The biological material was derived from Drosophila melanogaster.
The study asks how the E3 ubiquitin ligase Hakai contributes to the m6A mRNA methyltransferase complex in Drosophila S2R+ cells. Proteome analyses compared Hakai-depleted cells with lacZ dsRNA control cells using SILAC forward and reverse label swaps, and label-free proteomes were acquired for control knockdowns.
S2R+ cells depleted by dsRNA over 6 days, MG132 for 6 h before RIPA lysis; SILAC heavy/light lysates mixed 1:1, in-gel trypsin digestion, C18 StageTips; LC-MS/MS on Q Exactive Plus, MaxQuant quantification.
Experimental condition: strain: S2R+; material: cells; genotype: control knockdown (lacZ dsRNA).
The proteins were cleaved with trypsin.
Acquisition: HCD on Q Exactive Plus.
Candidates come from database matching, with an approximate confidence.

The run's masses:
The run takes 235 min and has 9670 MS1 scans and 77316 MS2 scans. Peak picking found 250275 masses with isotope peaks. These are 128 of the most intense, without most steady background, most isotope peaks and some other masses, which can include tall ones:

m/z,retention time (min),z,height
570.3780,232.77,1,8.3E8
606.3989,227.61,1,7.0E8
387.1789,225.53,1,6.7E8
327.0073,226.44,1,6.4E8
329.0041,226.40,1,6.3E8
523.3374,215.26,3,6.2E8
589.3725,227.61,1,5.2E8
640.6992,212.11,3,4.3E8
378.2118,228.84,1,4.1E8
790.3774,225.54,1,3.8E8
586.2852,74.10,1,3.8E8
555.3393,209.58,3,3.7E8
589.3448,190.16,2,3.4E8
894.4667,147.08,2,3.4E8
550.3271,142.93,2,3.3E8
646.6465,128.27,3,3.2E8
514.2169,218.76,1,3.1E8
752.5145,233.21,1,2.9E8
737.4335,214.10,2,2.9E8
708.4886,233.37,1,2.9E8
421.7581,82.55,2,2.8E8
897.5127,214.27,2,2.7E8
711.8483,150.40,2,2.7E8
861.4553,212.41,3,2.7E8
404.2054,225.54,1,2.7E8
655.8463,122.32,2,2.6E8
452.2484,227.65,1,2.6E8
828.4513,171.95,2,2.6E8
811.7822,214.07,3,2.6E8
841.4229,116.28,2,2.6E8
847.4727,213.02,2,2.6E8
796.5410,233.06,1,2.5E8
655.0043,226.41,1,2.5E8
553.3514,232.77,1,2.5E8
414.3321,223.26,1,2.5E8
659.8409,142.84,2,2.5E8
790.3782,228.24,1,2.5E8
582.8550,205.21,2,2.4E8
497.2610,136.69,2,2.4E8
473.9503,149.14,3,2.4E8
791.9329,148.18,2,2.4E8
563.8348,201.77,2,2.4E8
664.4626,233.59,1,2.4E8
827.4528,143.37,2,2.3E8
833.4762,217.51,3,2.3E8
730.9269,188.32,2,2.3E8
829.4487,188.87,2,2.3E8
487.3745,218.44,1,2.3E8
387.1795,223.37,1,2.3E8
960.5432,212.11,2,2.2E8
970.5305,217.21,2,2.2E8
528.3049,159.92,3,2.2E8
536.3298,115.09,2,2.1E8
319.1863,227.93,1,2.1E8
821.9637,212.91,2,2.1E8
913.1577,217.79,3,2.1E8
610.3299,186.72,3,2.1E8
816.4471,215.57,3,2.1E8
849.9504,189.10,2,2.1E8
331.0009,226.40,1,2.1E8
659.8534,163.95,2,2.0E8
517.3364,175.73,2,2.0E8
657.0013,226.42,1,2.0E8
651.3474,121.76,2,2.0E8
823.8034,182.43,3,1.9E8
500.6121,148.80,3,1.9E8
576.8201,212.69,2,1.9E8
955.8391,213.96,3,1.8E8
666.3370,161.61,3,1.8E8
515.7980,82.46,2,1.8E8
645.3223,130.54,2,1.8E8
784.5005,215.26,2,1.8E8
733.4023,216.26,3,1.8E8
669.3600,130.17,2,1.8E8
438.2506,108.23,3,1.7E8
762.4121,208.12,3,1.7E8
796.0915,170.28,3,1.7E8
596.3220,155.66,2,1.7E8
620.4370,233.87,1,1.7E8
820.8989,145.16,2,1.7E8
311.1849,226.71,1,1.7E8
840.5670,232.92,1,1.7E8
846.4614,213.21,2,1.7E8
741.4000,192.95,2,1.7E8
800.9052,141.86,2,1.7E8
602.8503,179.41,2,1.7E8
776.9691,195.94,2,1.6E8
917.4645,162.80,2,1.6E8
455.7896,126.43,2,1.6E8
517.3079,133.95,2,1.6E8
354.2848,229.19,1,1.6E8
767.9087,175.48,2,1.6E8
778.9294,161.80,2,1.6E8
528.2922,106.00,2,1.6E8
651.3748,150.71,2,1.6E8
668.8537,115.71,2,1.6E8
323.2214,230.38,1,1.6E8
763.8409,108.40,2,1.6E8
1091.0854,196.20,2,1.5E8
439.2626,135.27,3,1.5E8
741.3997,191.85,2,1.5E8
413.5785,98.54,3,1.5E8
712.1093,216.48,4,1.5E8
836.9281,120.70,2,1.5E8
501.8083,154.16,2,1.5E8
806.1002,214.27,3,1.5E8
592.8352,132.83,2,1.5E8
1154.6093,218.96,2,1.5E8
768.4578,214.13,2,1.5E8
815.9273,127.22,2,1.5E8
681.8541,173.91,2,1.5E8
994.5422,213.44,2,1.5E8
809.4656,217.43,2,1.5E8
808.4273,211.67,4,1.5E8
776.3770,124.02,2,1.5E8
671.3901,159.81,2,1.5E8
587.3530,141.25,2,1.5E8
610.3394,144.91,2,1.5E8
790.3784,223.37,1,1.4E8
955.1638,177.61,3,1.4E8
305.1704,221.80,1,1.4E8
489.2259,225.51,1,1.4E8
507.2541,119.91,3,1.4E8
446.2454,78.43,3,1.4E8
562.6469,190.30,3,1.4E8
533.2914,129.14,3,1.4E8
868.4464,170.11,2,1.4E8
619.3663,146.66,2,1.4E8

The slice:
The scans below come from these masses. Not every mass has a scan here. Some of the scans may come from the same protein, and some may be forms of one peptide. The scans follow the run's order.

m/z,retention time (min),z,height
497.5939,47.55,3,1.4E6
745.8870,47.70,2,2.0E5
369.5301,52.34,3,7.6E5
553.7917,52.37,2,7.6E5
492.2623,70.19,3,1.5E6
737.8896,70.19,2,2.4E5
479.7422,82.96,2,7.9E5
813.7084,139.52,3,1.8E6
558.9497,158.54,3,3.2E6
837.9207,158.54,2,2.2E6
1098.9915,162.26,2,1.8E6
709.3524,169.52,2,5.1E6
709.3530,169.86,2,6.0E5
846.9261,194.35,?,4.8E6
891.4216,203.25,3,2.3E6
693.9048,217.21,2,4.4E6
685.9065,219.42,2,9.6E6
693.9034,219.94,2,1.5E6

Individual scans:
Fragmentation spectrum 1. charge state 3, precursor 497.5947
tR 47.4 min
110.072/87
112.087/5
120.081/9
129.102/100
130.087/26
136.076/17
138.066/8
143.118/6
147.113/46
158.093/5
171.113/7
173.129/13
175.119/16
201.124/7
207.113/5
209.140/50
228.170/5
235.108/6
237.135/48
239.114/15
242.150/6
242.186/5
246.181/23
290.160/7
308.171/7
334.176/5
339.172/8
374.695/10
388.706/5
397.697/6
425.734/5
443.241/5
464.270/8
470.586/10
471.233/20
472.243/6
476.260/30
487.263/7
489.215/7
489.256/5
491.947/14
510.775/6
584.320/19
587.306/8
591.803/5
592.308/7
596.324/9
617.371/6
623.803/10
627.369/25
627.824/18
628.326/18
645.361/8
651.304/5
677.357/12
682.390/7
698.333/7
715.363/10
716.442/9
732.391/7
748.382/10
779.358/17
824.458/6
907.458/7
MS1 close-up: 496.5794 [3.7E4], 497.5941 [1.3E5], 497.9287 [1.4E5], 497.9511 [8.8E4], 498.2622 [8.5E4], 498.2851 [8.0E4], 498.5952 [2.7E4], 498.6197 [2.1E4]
Potential peptides:
#1 HVAYLKQEM(ox)EVK	0.99
Protein: DNA repair protein RAD50 (rad50, Q9W252)
Interpreted peaks: 110.072 is immonium H, 129.102 is y1-H2O, 130.087 is y1-NH3, 136.076 is immonium Y, 143.118 is int. VA-CO, 147.113 is y1, 171.113 is int. VA, 207.113 is int. AY-CO, 209.140 is a2, 228.170 is y2-H2O, 235.108 is int. AY, 237.135 is b2, 242.186 is int. LK, 246.181 is y2, 290.160 is b3-H2O, 308.171 is b3, 334.176 is int. VAY, 443.241 is a4, 471.233 is b4, 476.260 is b8-H2O²⁺, 510.775 is y8²⁺, 584.320 is b5, 587.306 is y5-CH4SO, 592.308 is y9²⁺, 627.824 is y10²⁺, 628.326 is y10²⁺ M+1, 645.361 is y11-CH4SO²⁺, 651.304 is y5, 677.357 is y11²⁺, 715.363 is y6-CH4SO, 779.358 is y6, 907.458 is y7

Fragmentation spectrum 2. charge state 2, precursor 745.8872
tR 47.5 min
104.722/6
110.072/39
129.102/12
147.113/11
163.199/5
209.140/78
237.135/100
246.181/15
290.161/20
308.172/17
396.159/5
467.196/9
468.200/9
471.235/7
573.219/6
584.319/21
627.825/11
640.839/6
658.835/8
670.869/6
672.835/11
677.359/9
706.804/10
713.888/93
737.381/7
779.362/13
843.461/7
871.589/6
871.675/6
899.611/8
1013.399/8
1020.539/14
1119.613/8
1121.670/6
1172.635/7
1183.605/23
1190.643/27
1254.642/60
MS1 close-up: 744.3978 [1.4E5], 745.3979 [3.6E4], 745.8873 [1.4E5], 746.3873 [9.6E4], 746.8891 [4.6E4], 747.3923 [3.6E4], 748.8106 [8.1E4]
The same neutral mass as scan 1, at another charge and at about the same time. Recurring here: that scan's b3, b4, b5, y1, y2, y6, y10²⁺ and y11²⁺.
Potential peptides:
#1 HVAYLKQEM(ox)EVK	0.99
Protein: DNA repair protein RAD50 (rad50, Q9W252)
Interpreted peaks: 110.072 is immonium H, 129.102 is y1-H2O, 147.113 is y1, 209.140 is a2, 237.135 is b2, 246.181 is y2, 290.161 is b3-H2O, 308.172 is b3, 471.235 is b4, 584.319 is b5, 627.825 is y10²⁺, 672.835 is b11²⁺, 677.359 is y11²⁺, 713.888 is prec-CH4SO²⁺, 737.381 is prec-NH3²⁺, 779.362 is y6, 843.461 is y7-CH4SO, 1020.539 is y8, 1119.613 is y9-CH4SO, 1183.605 is y9, 1190.643 is y10-CH4SO, 1254.642 is y10

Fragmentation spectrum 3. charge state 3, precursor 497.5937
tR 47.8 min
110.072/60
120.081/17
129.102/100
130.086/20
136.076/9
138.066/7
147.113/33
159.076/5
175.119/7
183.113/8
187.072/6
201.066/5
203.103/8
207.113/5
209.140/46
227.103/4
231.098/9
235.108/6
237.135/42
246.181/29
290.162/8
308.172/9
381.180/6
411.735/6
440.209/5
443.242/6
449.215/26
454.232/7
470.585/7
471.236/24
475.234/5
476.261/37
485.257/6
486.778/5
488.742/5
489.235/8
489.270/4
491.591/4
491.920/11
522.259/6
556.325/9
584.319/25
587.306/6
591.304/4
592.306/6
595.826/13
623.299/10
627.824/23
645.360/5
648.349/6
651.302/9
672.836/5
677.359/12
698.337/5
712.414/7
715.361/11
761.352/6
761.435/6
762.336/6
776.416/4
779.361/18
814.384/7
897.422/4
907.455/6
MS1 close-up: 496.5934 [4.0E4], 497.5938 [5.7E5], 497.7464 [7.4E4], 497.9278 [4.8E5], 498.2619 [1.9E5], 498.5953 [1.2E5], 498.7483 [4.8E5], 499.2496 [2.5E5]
The same neutral mass as scan 2, at another charge and at about the same time. Shared peaks include scan 2's b4, b5, b11²⁺, y1, y2, y6, y10²⁺ and y11²⁺.
Potential peptides:
#1 HVAYLKQEM(ox)EVK	0.99
Protein: DNA repair protein RAD50 (rad50, Q9W252)
Interpreted peaks: 110.072 is immonium H, 129.102 is y1-H2O, 130.086 is y1-NH3, 136.076 is immonium Y, 147.113 is y1, 207.113 is int. AY-CO, 209.140 is a2, 235.108 is int. AY, 237.135 is b2, 246.181 is y2, 290.162 is b3-H2O, 308.172 is b3, 381.180 is y6-H2O²⁺, 411.735 is b7-H2O²⁺, 443.242 is a4, 454.232 is y7²⁺, 471.236 is b4, 476.261 is b8-H2O²⁺, 485.257 is b8²⁺, 491.591 is prec-H2O³⁺, 491.920 is prec-NH3³⁺, 522.259 is y4, 556.325 is a5, 584.319 is b5, 587.306 is y5-CH4SO, 592.306 is y9²⁺, 595.826 is y10-CH4SO²⁺, 623.299 is b10²⁺, 627.824 is y10²⁺, 645.360 is y11-CH4SO²⁺, 651.302 is y5, 672.836 is b11²⁺, 677.359 is y11²⁺, 712.414 is b6, 715.361 is y6-CH4SO, 761.352 is y6-H2O, 762.336 is y6-NH3, 779.361 is y6, 907.455 is y7

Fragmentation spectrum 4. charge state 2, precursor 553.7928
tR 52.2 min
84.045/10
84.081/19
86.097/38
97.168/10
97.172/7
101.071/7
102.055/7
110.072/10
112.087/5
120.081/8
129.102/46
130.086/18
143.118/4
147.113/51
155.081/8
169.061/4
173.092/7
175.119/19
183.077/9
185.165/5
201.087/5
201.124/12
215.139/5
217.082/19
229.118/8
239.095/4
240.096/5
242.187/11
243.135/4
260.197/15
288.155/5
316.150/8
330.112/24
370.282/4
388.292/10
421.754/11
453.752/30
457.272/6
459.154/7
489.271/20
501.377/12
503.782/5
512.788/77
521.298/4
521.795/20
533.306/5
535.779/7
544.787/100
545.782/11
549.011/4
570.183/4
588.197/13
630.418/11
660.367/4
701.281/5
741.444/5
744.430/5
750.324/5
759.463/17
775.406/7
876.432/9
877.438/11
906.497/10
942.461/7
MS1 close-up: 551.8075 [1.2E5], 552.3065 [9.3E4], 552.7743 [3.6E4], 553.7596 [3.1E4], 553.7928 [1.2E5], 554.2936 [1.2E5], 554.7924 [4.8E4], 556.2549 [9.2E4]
Potential peptides:
#1 EAM(ox)EELKIK	0.99
Protein: DNA repair protein RAD50 (rad50, Q9W252)
Interpreted peaks: 84.045 is immonium E-H2O, 84.081 is immonium K-NH3, 86.097 is immonium L/I, 102.055 is a1, 129.102 is y1-H2O, 130.086 is y1-NH3, 147.113 is y1, 173.092 is a2, 183.077 is b2-H2O, 201.087 is b2, 215.139 is int. EL-CO, 242.187 is y2-H2O, 243.135 is int. EL, 260.197 is y2, 330.112 is b3-H2O, 370.282 is y3-H2O, 388.292 is y3, 421.754 is y7-CH4SO²⁺, 453.752 is y7²⁺, 457.272 is y8-CH4SO²⁺, 459.154 is b4-H2O, 489.271 is y8²⁺, 501.377 is y4, 521.795 is prec-CH4SO²⁺, 544.787 is prec-H2O²⁺, 588.197 is b5-H2O, 630.418 is y5, 701.281 is b6-H2O, 741.444 is y6-H2O, 759.463 is y6, 906.497 is y7, 942.461 is b8-H2O

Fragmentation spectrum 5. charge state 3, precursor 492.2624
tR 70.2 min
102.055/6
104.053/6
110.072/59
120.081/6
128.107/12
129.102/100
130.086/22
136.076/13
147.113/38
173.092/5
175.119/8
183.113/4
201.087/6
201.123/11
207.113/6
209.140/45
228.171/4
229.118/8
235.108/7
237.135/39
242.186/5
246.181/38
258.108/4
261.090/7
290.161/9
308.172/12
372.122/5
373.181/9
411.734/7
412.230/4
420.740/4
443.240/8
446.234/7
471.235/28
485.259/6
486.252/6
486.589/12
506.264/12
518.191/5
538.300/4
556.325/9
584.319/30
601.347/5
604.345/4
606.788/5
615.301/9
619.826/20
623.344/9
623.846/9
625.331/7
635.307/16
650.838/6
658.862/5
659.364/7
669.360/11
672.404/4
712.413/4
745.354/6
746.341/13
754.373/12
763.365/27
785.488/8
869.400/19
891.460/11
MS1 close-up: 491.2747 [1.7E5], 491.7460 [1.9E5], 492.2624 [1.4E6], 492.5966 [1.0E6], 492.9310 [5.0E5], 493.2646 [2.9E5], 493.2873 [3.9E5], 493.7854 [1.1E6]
Relative to scan 3, this peptide measures about 15.99 Da lighter. The peaks in common include scan 3's b2, b3, b4, b5, b6, b8²⁺, y1 and y2. Moved by the same mass, divided by the ion's charge: that scan's b10²⁺ to 615.301, y4 to 506.264, y5 to 635.307, y6 to 763.365, y7 to 891.460.
Potential peptides:
#1 HVAYLKQEMEVK	0.99
Protein: DNA repair protein RAD50 (rad50, Q9W252)
Interpreted peaks: 102.055 is immonium E, 104.053 is immonium M, 110.072 is immonium H, 129.102 is y1-H2O, 130.086 is y1-NH3, 136.076 is immonium Y, 147.113 is y1, 201.123 is int. EV-CO, 207.113 is int. AY-CO, 209.140 is a2, 228.171 is y2-H2O, 229.118 is int. EV, 235.108 is int. AY, 237.135 is b2, 242.186 is int. LK, 246.181 is y2, 258.108 is int. QE, 261.090 is int. EM, 290.161 is b3-H2O, 308.172 is b3, 373.181 is y6-H2O²⁺, 411.734 is b7-H2O²⁺, 412.230 is b7-NH3²⁺, 420.740 is b7²⁺, 443.240 is a4, 446.234 is y7²⁺, 471.235 is b4, 485.259 is b8²⁺, 486.589 is prec-NH3³⁺, 506.264 is y4, 518.191 is int. QEME, 556.325 is a5, 584.319 is b5, 606.788 is b10-NH3²⁺, 615.301 is b10²⁺, 619.826 is y10²⁺, 635.307 is y5, 669.360 is y11²⁺, 712.413 is b6, 745.354 is y6-H2O, 746.341 is y6-NH3, 763.365 is y6, 891.460 is y7

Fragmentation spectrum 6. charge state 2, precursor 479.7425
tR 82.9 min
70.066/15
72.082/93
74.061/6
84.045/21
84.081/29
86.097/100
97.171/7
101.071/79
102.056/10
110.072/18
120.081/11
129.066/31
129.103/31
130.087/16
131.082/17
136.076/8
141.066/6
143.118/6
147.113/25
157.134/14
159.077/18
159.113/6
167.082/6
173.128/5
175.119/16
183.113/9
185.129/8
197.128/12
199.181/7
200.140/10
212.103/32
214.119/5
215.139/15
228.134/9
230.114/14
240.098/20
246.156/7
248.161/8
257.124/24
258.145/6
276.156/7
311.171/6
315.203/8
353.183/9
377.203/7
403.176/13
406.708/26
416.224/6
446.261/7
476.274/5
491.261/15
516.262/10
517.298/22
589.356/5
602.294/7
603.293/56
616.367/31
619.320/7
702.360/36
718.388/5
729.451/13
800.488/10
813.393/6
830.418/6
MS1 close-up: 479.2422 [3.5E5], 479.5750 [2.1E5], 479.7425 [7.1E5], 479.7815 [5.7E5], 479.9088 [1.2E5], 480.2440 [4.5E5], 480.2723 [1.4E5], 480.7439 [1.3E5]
Potential peptides:
#1 GAQVSIC(nem)R	0.99
Protein: DNA repair protein RAD50 (rad50, Q9W252)
Interpreted peaks: 72.082 is immonium V, 84.045 is immonium Q-NH3, 86.097 is immonium L/I, 101.071 is a2, 129.066 is b2, 175.119 is y1, 200.140 is int. QV-CO, 228.134 is int. QV, 240.098 is b3-NH3, 257.124 is b3, 403.176 is y2, 406.708 is y6-H2O²⁺, 516.262 is y3, 603.293 is y4, 702.360 is y5, 813.393 is y6-NH3, 830.418 is y6

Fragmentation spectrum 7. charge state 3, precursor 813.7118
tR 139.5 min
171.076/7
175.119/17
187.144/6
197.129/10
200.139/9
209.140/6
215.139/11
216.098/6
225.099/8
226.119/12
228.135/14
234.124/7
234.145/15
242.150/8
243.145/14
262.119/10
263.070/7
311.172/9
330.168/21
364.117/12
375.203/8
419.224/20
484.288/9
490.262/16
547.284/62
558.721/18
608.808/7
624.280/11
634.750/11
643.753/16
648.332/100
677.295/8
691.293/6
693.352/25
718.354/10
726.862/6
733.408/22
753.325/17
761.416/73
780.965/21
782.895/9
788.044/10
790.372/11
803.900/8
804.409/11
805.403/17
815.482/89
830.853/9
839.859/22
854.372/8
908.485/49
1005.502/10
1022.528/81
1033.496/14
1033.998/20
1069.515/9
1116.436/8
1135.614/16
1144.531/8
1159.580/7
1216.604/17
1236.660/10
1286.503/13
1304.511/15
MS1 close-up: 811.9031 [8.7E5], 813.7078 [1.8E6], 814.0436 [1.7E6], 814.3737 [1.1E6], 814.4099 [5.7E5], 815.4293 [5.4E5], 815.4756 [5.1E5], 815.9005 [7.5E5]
Potential peptides:
#1 NKM(ox)SFETM(ox)DSTINFLTGAGQSK	0.99
Protein: DNA repair protein RAD50 (rad50, Q9W252)
Interpreted peaks: 187.144 is int. TI-CO, 197.129 is int. TI-H2O, 200.139 is int. IN-CO, 215.139 is int. TI, 216.098 is int. QS, 226.119 is b2-NH3, 228.135 is int. IN, 234.124 is int. NF-CO, 234.145 is y2, 243.145 is b2, 262.119 is int. NF, 263.070 is int. M(ox)D, 364.117 is int. TM(ox)D, 375.203 is int. INF, 419.224 is y4, 490.262 is y5, 547.284 is y6, 558.721 is b9²⁺, 624.280 is b5, 643.753 is b11-H2O²⁺, 648.332 is y7, 753.325 is b6, 761.416 is y8, 790.372 is b7-CH4SO, 830.853 is b14-H2O²⁺, 839.859 is b14²⁺, 854.372 is b7, 908.485 is y9, 1005.502 is y10-NH3, 1022.528 is y10, 1116.436 is b9, 1135.614 is y11, 1236.660 is y12, 1286.503 is b11-H2O, 1304.511 is b11

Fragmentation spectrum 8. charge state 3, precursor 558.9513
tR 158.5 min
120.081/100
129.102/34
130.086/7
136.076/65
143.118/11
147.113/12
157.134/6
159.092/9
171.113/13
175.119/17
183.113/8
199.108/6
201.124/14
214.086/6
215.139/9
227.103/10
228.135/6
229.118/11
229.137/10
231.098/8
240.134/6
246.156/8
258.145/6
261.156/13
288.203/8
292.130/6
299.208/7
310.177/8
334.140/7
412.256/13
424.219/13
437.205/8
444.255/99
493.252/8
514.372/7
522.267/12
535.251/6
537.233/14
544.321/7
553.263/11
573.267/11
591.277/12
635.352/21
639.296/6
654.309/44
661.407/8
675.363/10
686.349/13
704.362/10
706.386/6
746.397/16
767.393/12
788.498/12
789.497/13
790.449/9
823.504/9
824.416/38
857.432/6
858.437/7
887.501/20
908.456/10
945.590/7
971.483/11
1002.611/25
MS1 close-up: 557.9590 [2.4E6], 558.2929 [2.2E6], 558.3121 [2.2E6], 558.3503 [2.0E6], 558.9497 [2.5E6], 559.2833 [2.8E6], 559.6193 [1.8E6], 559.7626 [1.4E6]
Potential peptides:
#1 EKFDAIFGITEYNK	0.99
Protein: DNA repair protein RAD50 (rad50, Q9W252)
Interpreted peaks: 120.081 is immonium F, 129.102 is y1-H2O, 130.086 is y1-NH3, 136.076 is immonium Y, 143.118 is int. GI-CO, 147.113 is y1, 171.113 is int. GI, 215.139 is int. IT, 231.098 is int. TE, 240.134 is b2-H2O, 258.145 is b2, 261.156 is y2, 334.140 is int. FDA, 424.219 is y3, 535.251 is y4-H2O, 553.263 is y4, 573.267 is b5-H2O, 591.277 is b5, 654.309 is y5, 686.349 is b6-H2O, 704.362 is b6, 767.393 is y6, 824.416 is y7, 908.456 is b8, 971.483 is y8

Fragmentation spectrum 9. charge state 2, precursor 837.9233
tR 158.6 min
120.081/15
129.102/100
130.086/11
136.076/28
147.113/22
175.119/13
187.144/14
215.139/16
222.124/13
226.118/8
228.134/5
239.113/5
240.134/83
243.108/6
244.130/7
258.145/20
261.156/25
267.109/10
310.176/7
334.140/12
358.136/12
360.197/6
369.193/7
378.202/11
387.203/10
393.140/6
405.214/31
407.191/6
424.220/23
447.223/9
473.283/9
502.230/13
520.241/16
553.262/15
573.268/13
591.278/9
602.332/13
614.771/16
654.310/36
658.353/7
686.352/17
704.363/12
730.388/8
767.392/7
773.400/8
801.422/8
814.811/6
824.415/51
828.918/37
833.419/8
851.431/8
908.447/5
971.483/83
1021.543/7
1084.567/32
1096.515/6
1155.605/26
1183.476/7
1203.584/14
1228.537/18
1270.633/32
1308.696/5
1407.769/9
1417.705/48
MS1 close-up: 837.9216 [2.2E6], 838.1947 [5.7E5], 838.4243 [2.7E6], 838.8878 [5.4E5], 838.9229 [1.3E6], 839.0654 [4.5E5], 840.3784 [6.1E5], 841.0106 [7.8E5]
The same neutral mass as scan 8, in a different charge state and at about the same time. Recurring here: scan 8's y1, y2, y3, y4, y5, y6, y7 and y8.
Potential peptides:
#1 EKFDAIFGITEYNK	0.99
Protein: DNA repair protein RAD50 (rad50, Q9W252)
Interpreted peaks: 120.081 is immonium F, 129.102 is y1-H2O, 130.086 is y1-NH3, 136.076 is immonium Y, 147.113 is y1, 187.144 is int. IT-CO, 215.139 is int. IT, 240.134 is b2-H2O, 244.130 is y2-NH3, 258.145 is b2, 261.156 is y2, 334.140 is int. FDA, 387.203 is b3-H2O, 405.214 is b3, 407.191 is y3-NH3, 424.220 is y3, 447.223 is int. FDAI, 502.230 is b4-H2O, 520.241 is b4, 553.262 is y4, 573.268 is b5-H2O, 591.278 is b5, 654.310 is y5, 686.352 is b6-H2O, 704.363 is b6, 767.392 is y6, 773.400 is y13²⁺, 824.415 is y7, 828.918 is prec-H2O²⁺, 833.419 is b7-H2O, 851.431 is b7, 908.447 is b8, 971.483 is y8, 1021.543 is b9, 1084.567 is y9, 1155.605 is y10, 1270.633 is y11, 1417.705 is y12

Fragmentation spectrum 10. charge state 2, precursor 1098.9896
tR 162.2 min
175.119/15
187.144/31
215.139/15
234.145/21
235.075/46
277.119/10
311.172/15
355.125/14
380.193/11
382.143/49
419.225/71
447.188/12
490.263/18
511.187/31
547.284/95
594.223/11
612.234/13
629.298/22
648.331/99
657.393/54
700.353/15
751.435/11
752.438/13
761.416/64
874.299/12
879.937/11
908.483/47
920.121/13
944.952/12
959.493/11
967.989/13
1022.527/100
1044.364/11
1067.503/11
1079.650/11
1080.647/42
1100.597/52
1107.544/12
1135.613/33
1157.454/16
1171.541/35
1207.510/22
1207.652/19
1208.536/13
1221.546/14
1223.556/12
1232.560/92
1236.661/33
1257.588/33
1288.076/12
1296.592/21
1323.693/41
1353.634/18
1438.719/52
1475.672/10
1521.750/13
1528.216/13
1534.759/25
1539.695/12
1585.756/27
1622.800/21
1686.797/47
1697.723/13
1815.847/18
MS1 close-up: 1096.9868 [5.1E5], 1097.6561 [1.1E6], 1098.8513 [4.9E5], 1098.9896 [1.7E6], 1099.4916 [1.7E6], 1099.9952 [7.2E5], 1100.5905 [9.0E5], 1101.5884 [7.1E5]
Compared with scan 7, this peptide measures about 242.15 Da lighter. Recurring here: scan 7's y5, y6, y7, y8, y9, y10, y11 and y12. Shifted by that mass: scan 7's b6 to 511.187 (b4 here), b7 to 612.234 (b5 here), b9 to 874.299 (b7 here).
Potential peptides:
#1 M(ox)SFETM(ox)DSTINFLTGAGQSK	0.99
Protein: DNA repair protein RAD50 (rad50, Q9W252)
Interpreted peaks: 187.144 is int. TI-CO, 215.139 is int. TI, 234.145 is y2, 235.075 is b2, 277.119 is int. FE, 382.143 is b3, 419.225 is y4, 447.188 is b4-CH4SO, 490.263 is y5, 511.187 is b4, 547.284 is y6, 594.223 is b5-H2O, 612.234 is b5, 648.331 is y7, 761.416 is y8, 874.299 is b7, 908.483 is y9, 1022.527 is y10, 1044.364 is b9-H2O, 1135.613 is y11, 1157.454 is b10-H2O, 1236.661 is y12, 1323.693 is y13, 1438.719 is y14, 1521.750 is y15-CH4SO, 1585.756 is y15, 1622.800 is y16-CH4SO, 1686.797 is y16, 1815.847 is y17

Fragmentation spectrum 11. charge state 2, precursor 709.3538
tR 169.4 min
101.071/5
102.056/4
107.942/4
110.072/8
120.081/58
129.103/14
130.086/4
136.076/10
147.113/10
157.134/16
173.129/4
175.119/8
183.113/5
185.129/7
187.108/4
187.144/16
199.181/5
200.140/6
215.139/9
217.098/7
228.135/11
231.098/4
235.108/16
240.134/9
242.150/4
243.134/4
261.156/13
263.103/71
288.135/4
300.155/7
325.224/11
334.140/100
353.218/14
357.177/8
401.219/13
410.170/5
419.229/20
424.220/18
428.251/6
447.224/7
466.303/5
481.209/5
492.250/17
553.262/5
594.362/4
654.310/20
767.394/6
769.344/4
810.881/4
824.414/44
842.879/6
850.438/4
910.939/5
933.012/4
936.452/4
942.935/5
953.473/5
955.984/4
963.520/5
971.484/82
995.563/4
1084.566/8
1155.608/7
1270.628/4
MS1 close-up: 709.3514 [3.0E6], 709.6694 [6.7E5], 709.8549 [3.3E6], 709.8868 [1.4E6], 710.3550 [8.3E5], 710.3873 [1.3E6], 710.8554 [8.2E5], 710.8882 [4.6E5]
Relative to scan 9, this peptide measures about 257.14 Da lighter. Shared peaks include scan 9's y4, y5, y6, y7, y8, y9, y10 and y11. Moved by the same mass: scan 9's b4 to 263.103 (b2 here), b5 to 334.140 (b3 here), b6 to 447.224 (b4 here).
Potential peptides:
#1 FDAIFGITEYNK	0.99
Protein: DNA repair protein RAD50 (rad50, Q9W252)
Interpreted peaks: 102.056 is immonium E, 120.081 is immonium F, 129.103 is y1-H2O, 130.086 is y1-NH3, 136.076 is immonium Y, 147.113 is y1, 157.134 is int. AI-CO, 185.129 is int. AI, 187.144 is int. IT-CO, 215.139 is int. IT, 231.098 is int. TE, 235.108 is a2, 261.156 is y2, 263.103 is b2, 300.155 is int. DAI, 334.140 is b3, 419.229 is a4, 424.220 is y3, 447.224 is b4, 553.262 is y4, 654.310 is y5, 767.394 is y6, 824.414 is y7, 953.473 is y8-H2O, 971.484 is y8, 1084.566 is y9, 1155.608 is y10, 1270.628 is y11

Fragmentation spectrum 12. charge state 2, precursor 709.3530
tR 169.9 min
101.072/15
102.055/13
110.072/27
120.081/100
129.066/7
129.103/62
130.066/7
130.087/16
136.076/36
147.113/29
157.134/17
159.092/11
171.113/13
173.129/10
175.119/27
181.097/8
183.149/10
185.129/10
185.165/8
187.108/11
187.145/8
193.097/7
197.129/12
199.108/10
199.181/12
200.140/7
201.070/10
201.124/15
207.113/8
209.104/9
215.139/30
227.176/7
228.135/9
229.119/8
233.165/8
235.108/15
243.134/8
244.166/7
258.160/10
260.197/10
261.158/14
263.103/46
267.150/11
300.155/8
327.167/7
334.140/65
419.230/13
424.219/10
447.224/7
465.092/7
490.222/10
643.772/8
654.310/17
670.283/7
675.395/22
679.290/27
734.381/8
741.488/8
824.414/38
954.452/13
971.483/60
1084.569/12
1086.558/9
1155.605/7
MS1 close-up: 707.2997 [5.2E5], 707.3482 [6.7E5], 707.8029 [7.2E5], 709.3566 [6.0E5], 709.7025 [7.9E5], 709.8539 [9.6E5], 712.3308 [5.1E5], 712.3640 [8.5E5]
Same precursor as scan 11 and at about the same time. The peaks in common include that scan's y1, y2, y3, y5, y7, y8, y9 and y10.
Potential peptides:
#1 FDAIFGITEYNK	0.99
Protein: DNA repair protein RAD50 (rad50, Q9W252)
Interpreted peaks: 102.055 is immonium E, 120.081 is immonium F, 129.103 is y1-H2O, 130.087 is y1-NH3, 136.076 is immonium Y, 147.113 is y1, 157.134 is int. AI-CO, 171.113 is int. GI, 185.129 is int. AI, 187.145 is int. IT-CO, 197.129 is int. IT-H2O, 215.139 is int. IT, 235.108 is a2, 261.158 is y2, 263.103 is b2, 300.155 is int. DAI, 334.140 is b3, 419.230 is a4, 424.219 is y3, 447.224 is b4, 654.310 is y5, 824.414 is y7, 954.452 is y8-NH3, 971.483 is y8, 1084.569 is y9, 1155.605 is y10

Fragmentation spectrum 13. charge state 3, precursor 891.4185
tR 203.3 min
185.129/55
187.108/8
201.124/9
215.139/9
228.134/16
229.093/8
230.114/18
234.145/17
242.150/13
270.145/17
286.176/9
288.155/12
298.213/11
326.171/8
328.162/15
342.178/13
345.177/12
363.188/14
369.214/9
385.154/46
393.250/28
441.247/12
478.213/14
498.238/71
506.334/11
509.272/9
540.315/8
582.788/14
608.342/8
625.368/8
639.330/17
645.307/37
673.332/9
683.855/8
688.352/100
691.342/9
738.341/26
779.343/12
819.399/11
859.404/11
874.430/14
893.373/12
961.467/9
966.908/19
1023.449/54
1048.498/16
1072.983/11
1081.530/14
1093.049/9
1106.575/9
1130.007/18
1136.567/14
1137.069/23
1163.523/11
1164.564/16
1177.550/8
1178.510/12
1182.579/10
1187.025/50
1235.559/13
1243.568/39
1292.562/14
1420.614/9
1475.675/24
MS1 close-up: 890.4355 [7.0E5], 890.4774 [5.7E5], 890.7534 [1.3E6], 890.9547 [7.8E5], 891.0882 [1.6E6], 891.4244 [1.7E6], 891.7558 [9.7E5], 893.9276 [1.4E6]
Potential peptides:
#1 AIINNVLFC(nem)HQEDSSWPLDESK selected as M+2	0.90
Protein: DNA repair protein RAD50 (rad50, Q9W252)
Interpreted peaks: 185.129 is b2, 228.134 is int. IN, 229.093 is int. NN, 234.145 is y2, 298.213 is b3, 326.171 is int. PLD, 328.162 is int. NNV, 342.178 is int. INN, 345.177 is y3-H2O, 363.188 is y3, 441.247 is int. INNV, 478.213 is y4, 509.272 is b5-NH3, 608.342 is b6-NH3, 625.368 is b6, 688.352 is y6, 779.343 is y13²⁺, 874.430 is y7, 893.373 is y14²⁺, 961.467 is y8, 966.908 is y15²⁺, 1023.449 is y16²⁺, 1048.498 is y9, 1072.983 is y17²⁺, 1130.007 is y18²⁺, 1163.523 is y10, 1178.510 is y19-NH3²⁺, 1187.025 is y19²⁺, 1243.568 is y20²⁺, 1292.562 is y11, 1420.614 is y12

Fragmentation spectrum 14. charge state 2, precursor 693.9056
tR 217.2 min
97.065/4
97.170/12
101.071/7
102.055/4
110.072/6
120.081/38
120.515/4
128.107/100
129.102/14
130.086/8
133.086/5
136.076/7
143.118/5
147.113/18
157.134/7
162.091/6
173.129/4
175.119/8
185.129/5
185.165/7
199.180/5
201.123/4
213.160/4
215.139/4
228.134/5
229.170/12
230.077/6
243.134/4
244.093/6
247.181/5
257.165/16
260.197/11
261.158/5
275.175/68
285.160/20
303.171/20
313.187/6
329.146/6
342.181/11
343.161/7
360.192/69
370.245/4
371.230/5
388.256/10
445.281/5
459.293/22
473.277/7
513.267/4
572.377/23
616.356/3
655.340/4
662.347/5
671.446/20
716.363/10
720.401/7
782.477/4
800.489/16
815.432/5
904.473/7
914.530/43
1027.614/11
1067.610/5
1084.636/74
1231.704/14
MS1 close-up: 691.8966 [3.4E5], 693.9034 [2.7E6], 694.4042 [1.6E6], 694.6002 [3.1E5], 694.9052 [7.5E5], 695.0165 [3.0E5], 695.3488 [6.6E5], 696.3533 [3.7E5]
Potential peptides:
#1 (ac)-IFGLNEVLAQIK	0.80
Protein: DNA repair protein RAD50 (rad50, Q9W252), if the peptide is right
Interpreted peaks: 101.071 is immonium Q, 102.055 is immonium E, 120.081 is immonium F, 128.107 is a1, 129.102 is y1-H2O, 130.086 is y1-NH3, 147.113 is y1, 157.134 is int. LA-CO, 185.129 is int. LA, 185.165 is int. VL-CO, 213.160 is int. VL, 228.134 is int. LN, 244.093 is int. NE, 260.197 is y2, 275.175 is a2, 285.160 is b2-H2O, 303.171 is b2, 313.187 is int. LAQ, 342.181 is b3-H2O, 343.161 is int. NEV, 360.192 is b3, 370.245 is y3-H2O, 371.230 is y3-NH3, 388.256 is y3, 445.281 is a4, 459.293 is y4, 473.277 is b4, 572.377 is y5, 616.356 is y11²⁺, 671.446 is y6, 716.363 is b6, 782.477 is y7-H2O, 800.489 is y7, 815.432 is b7, 914.530 is y8, 1027.614 is y9, 1067.610 is y10-NH3, 1084.636 is y10, 1231.704 is y11

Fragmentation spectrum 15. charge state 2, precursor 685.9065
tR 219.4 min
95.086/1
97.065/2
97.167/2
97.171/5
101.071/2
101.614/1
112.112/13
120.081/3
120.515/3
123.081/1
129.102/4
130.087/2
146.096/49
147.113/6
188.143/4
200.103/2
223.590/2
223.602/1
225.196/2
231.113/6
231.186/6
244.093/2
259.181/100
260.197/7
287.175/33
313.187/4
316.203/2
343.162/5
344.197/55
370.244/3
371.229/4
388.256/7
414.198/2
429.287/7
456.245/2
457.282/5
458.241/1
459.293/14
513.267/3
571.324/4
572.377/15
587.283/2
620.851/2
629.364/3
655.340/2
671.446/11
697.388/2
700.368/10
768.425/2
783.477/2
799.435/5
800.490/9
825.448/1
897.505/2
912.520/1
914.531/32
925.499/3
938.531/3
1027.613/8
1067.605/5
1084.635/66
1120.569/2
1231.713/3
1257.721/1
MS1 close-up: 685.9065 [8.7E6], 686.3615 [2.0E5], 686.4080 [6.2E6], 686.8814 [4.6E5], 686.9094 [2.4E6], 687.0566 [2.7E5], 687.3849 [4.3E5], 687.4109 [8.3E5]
Potential peptides:
#1 (+26)-IFGLNEVLAQIK	0.60
Protein: DNA repair protein RAD50 (rad50, Q9W252), if the peptide is right
Interpreted peaks: 101.071 is immonium Q, 112.112 is a1, 120.081 is immonium F, 129.102 is y1-H2O, 130.087 is y1-NH3, 147.113 is y1, 200.103 is int. AQ, 244.093 is int. NE, 259.181 is a2, 260.197 is y2, 287.175 is b2, 313.187 is int. LAQ, 316.203 is a3, 343.162 is int. NEV, 344.197 is b3, 370.244 is y3-H2O, 371.229 is y3-NH3, 388.256 is y3, 414.198 is int. GLNE, 429.287 is a4, 456.245 is int. LNEV, 457.282 is b4, 459.293 is y4, 571.324 is b5, 572.377 is y5, 671.446 is y6, 700.368 is b6, 799.435 is b7, 800.490 is y7, 897.505 is y8-NH3, 912.520 is b8, 914.531 is y8, 1027.613 is y9, 1067.605 is y10-NH3, 1084.635 is y10, 1231.713 is y11

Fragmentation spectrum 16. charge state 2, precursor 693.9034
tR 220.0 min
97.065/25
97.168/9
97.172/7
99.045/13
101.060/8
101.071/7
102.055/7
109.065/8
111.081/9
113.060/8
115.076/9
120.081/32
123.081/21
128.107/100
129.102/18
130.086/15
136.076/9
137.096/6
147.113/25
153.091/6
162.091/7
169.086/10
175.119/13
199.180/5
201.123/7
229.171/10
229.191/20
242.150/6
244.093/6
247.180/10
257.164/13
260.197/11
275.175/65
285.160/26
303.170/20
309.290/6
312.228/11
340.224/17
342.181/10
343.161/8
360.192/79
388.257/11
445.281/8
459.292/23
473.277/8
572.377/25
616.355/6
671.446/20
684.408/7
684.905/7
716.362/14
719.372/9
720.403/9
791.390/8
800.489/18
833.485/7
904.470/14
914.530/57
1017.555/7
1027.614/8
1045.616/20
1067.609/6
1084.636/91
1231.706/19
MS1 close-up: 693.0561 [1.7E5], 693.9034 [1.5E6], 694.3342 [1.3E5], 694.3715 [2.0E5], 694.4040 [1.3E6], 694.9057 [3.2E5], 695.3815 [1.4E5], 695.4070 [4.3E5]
Potential peptides:
#1 (ac)-IFGLNEVLAQIK	0.85
Protein: DNA repair protein RAD50 (rad50, Q9W252)
Interpreted peaks: 101.071 is immonium Q, 102.055 is immonium E, 120.081 is immonium F, 128.107 is a1, 129.102 is y1-H2O, 130.086 is y1-NH3, 147.113 is y1, 242.150 is int. QI, 244.093 is int. NE, 260.197 is y2, 275.175 is a2, 285.160 is b2-H2O, 303.170 is b2, 342.181 is b3-H2O, 343.161 is int. NEV, 360.192 is b3, 388.257 is y3, 445.281 is a4, 459.292 is y4, 473.277 is b4, 572.377 is y5, 616.355 is y11²⁺, 671.446 is y6, 716.362 is b6, 800.489 is y7, 914.530 is y8, 1027.614 is y9, 1067.609 is y10-NH3, 1084.636 is y10, 1231.706 is y11

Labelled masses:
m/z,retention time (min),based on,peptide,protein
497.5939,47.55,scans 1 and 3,HVAYLKQEM(ox)EVK,rad50
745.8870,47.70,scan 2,HVAYLKQEM(ox)EVK,rad50
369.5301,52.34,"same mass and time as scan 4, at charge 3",EAM(ox)EELKIK,rad50
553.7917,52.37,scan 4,EAM(ox)EELKIK,rad50
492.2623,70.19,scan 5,HVAYLKQEMEVK,rad50
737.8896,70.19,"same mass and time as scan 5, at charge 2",HVAYLKQEMEVK,rad50
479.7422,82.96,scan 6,GAQVSIC(nem)R,rad50
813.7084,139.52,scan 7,NKM(ox)SFETM(ox)DSTINFLTGAGQSK,rad50
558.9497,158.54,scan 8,EKFDAIFGITEYNK,rad50
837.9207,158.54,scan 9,EKFDAIFGITEYNK,rad50
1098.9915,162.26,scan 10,M(ox)SFETM(ox)DSTINFLTGAGQSK,rad50
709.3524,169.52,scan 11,FDAIFGITEYNK,rad50
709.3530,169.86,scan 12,FDAIFGITEYNK,rad50
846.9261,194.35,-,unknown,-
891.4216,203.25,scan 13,AIINNVLFC(nem)HQEDSSWPLDESK selected as M+2,rad50
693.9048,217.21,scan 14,(ac)-IFGLNEVLAQIK (uncertain),"rad50, if the peptide is right"
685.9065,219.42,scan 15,(+26)-IFGLNEVLAQIK (uncertain),"rad50, if the peptide is right"
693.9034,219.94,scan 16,(ac)-IFGLNEVLAQIK,rad50

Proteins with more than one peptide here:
- Scans 1, 2, 3, 4, 5, 6, 7, 8, 9, 10, 11, 12, 13 and 16: 9 peptides of DNA repair protein RAD50 (rad50, Q9W252). These scans cover residues 73-84, 92-99, 108-129, 156-177, 181-194, 205-213 and 219-230 of its 1318 residues. Scans 14 and 15 may belong here too.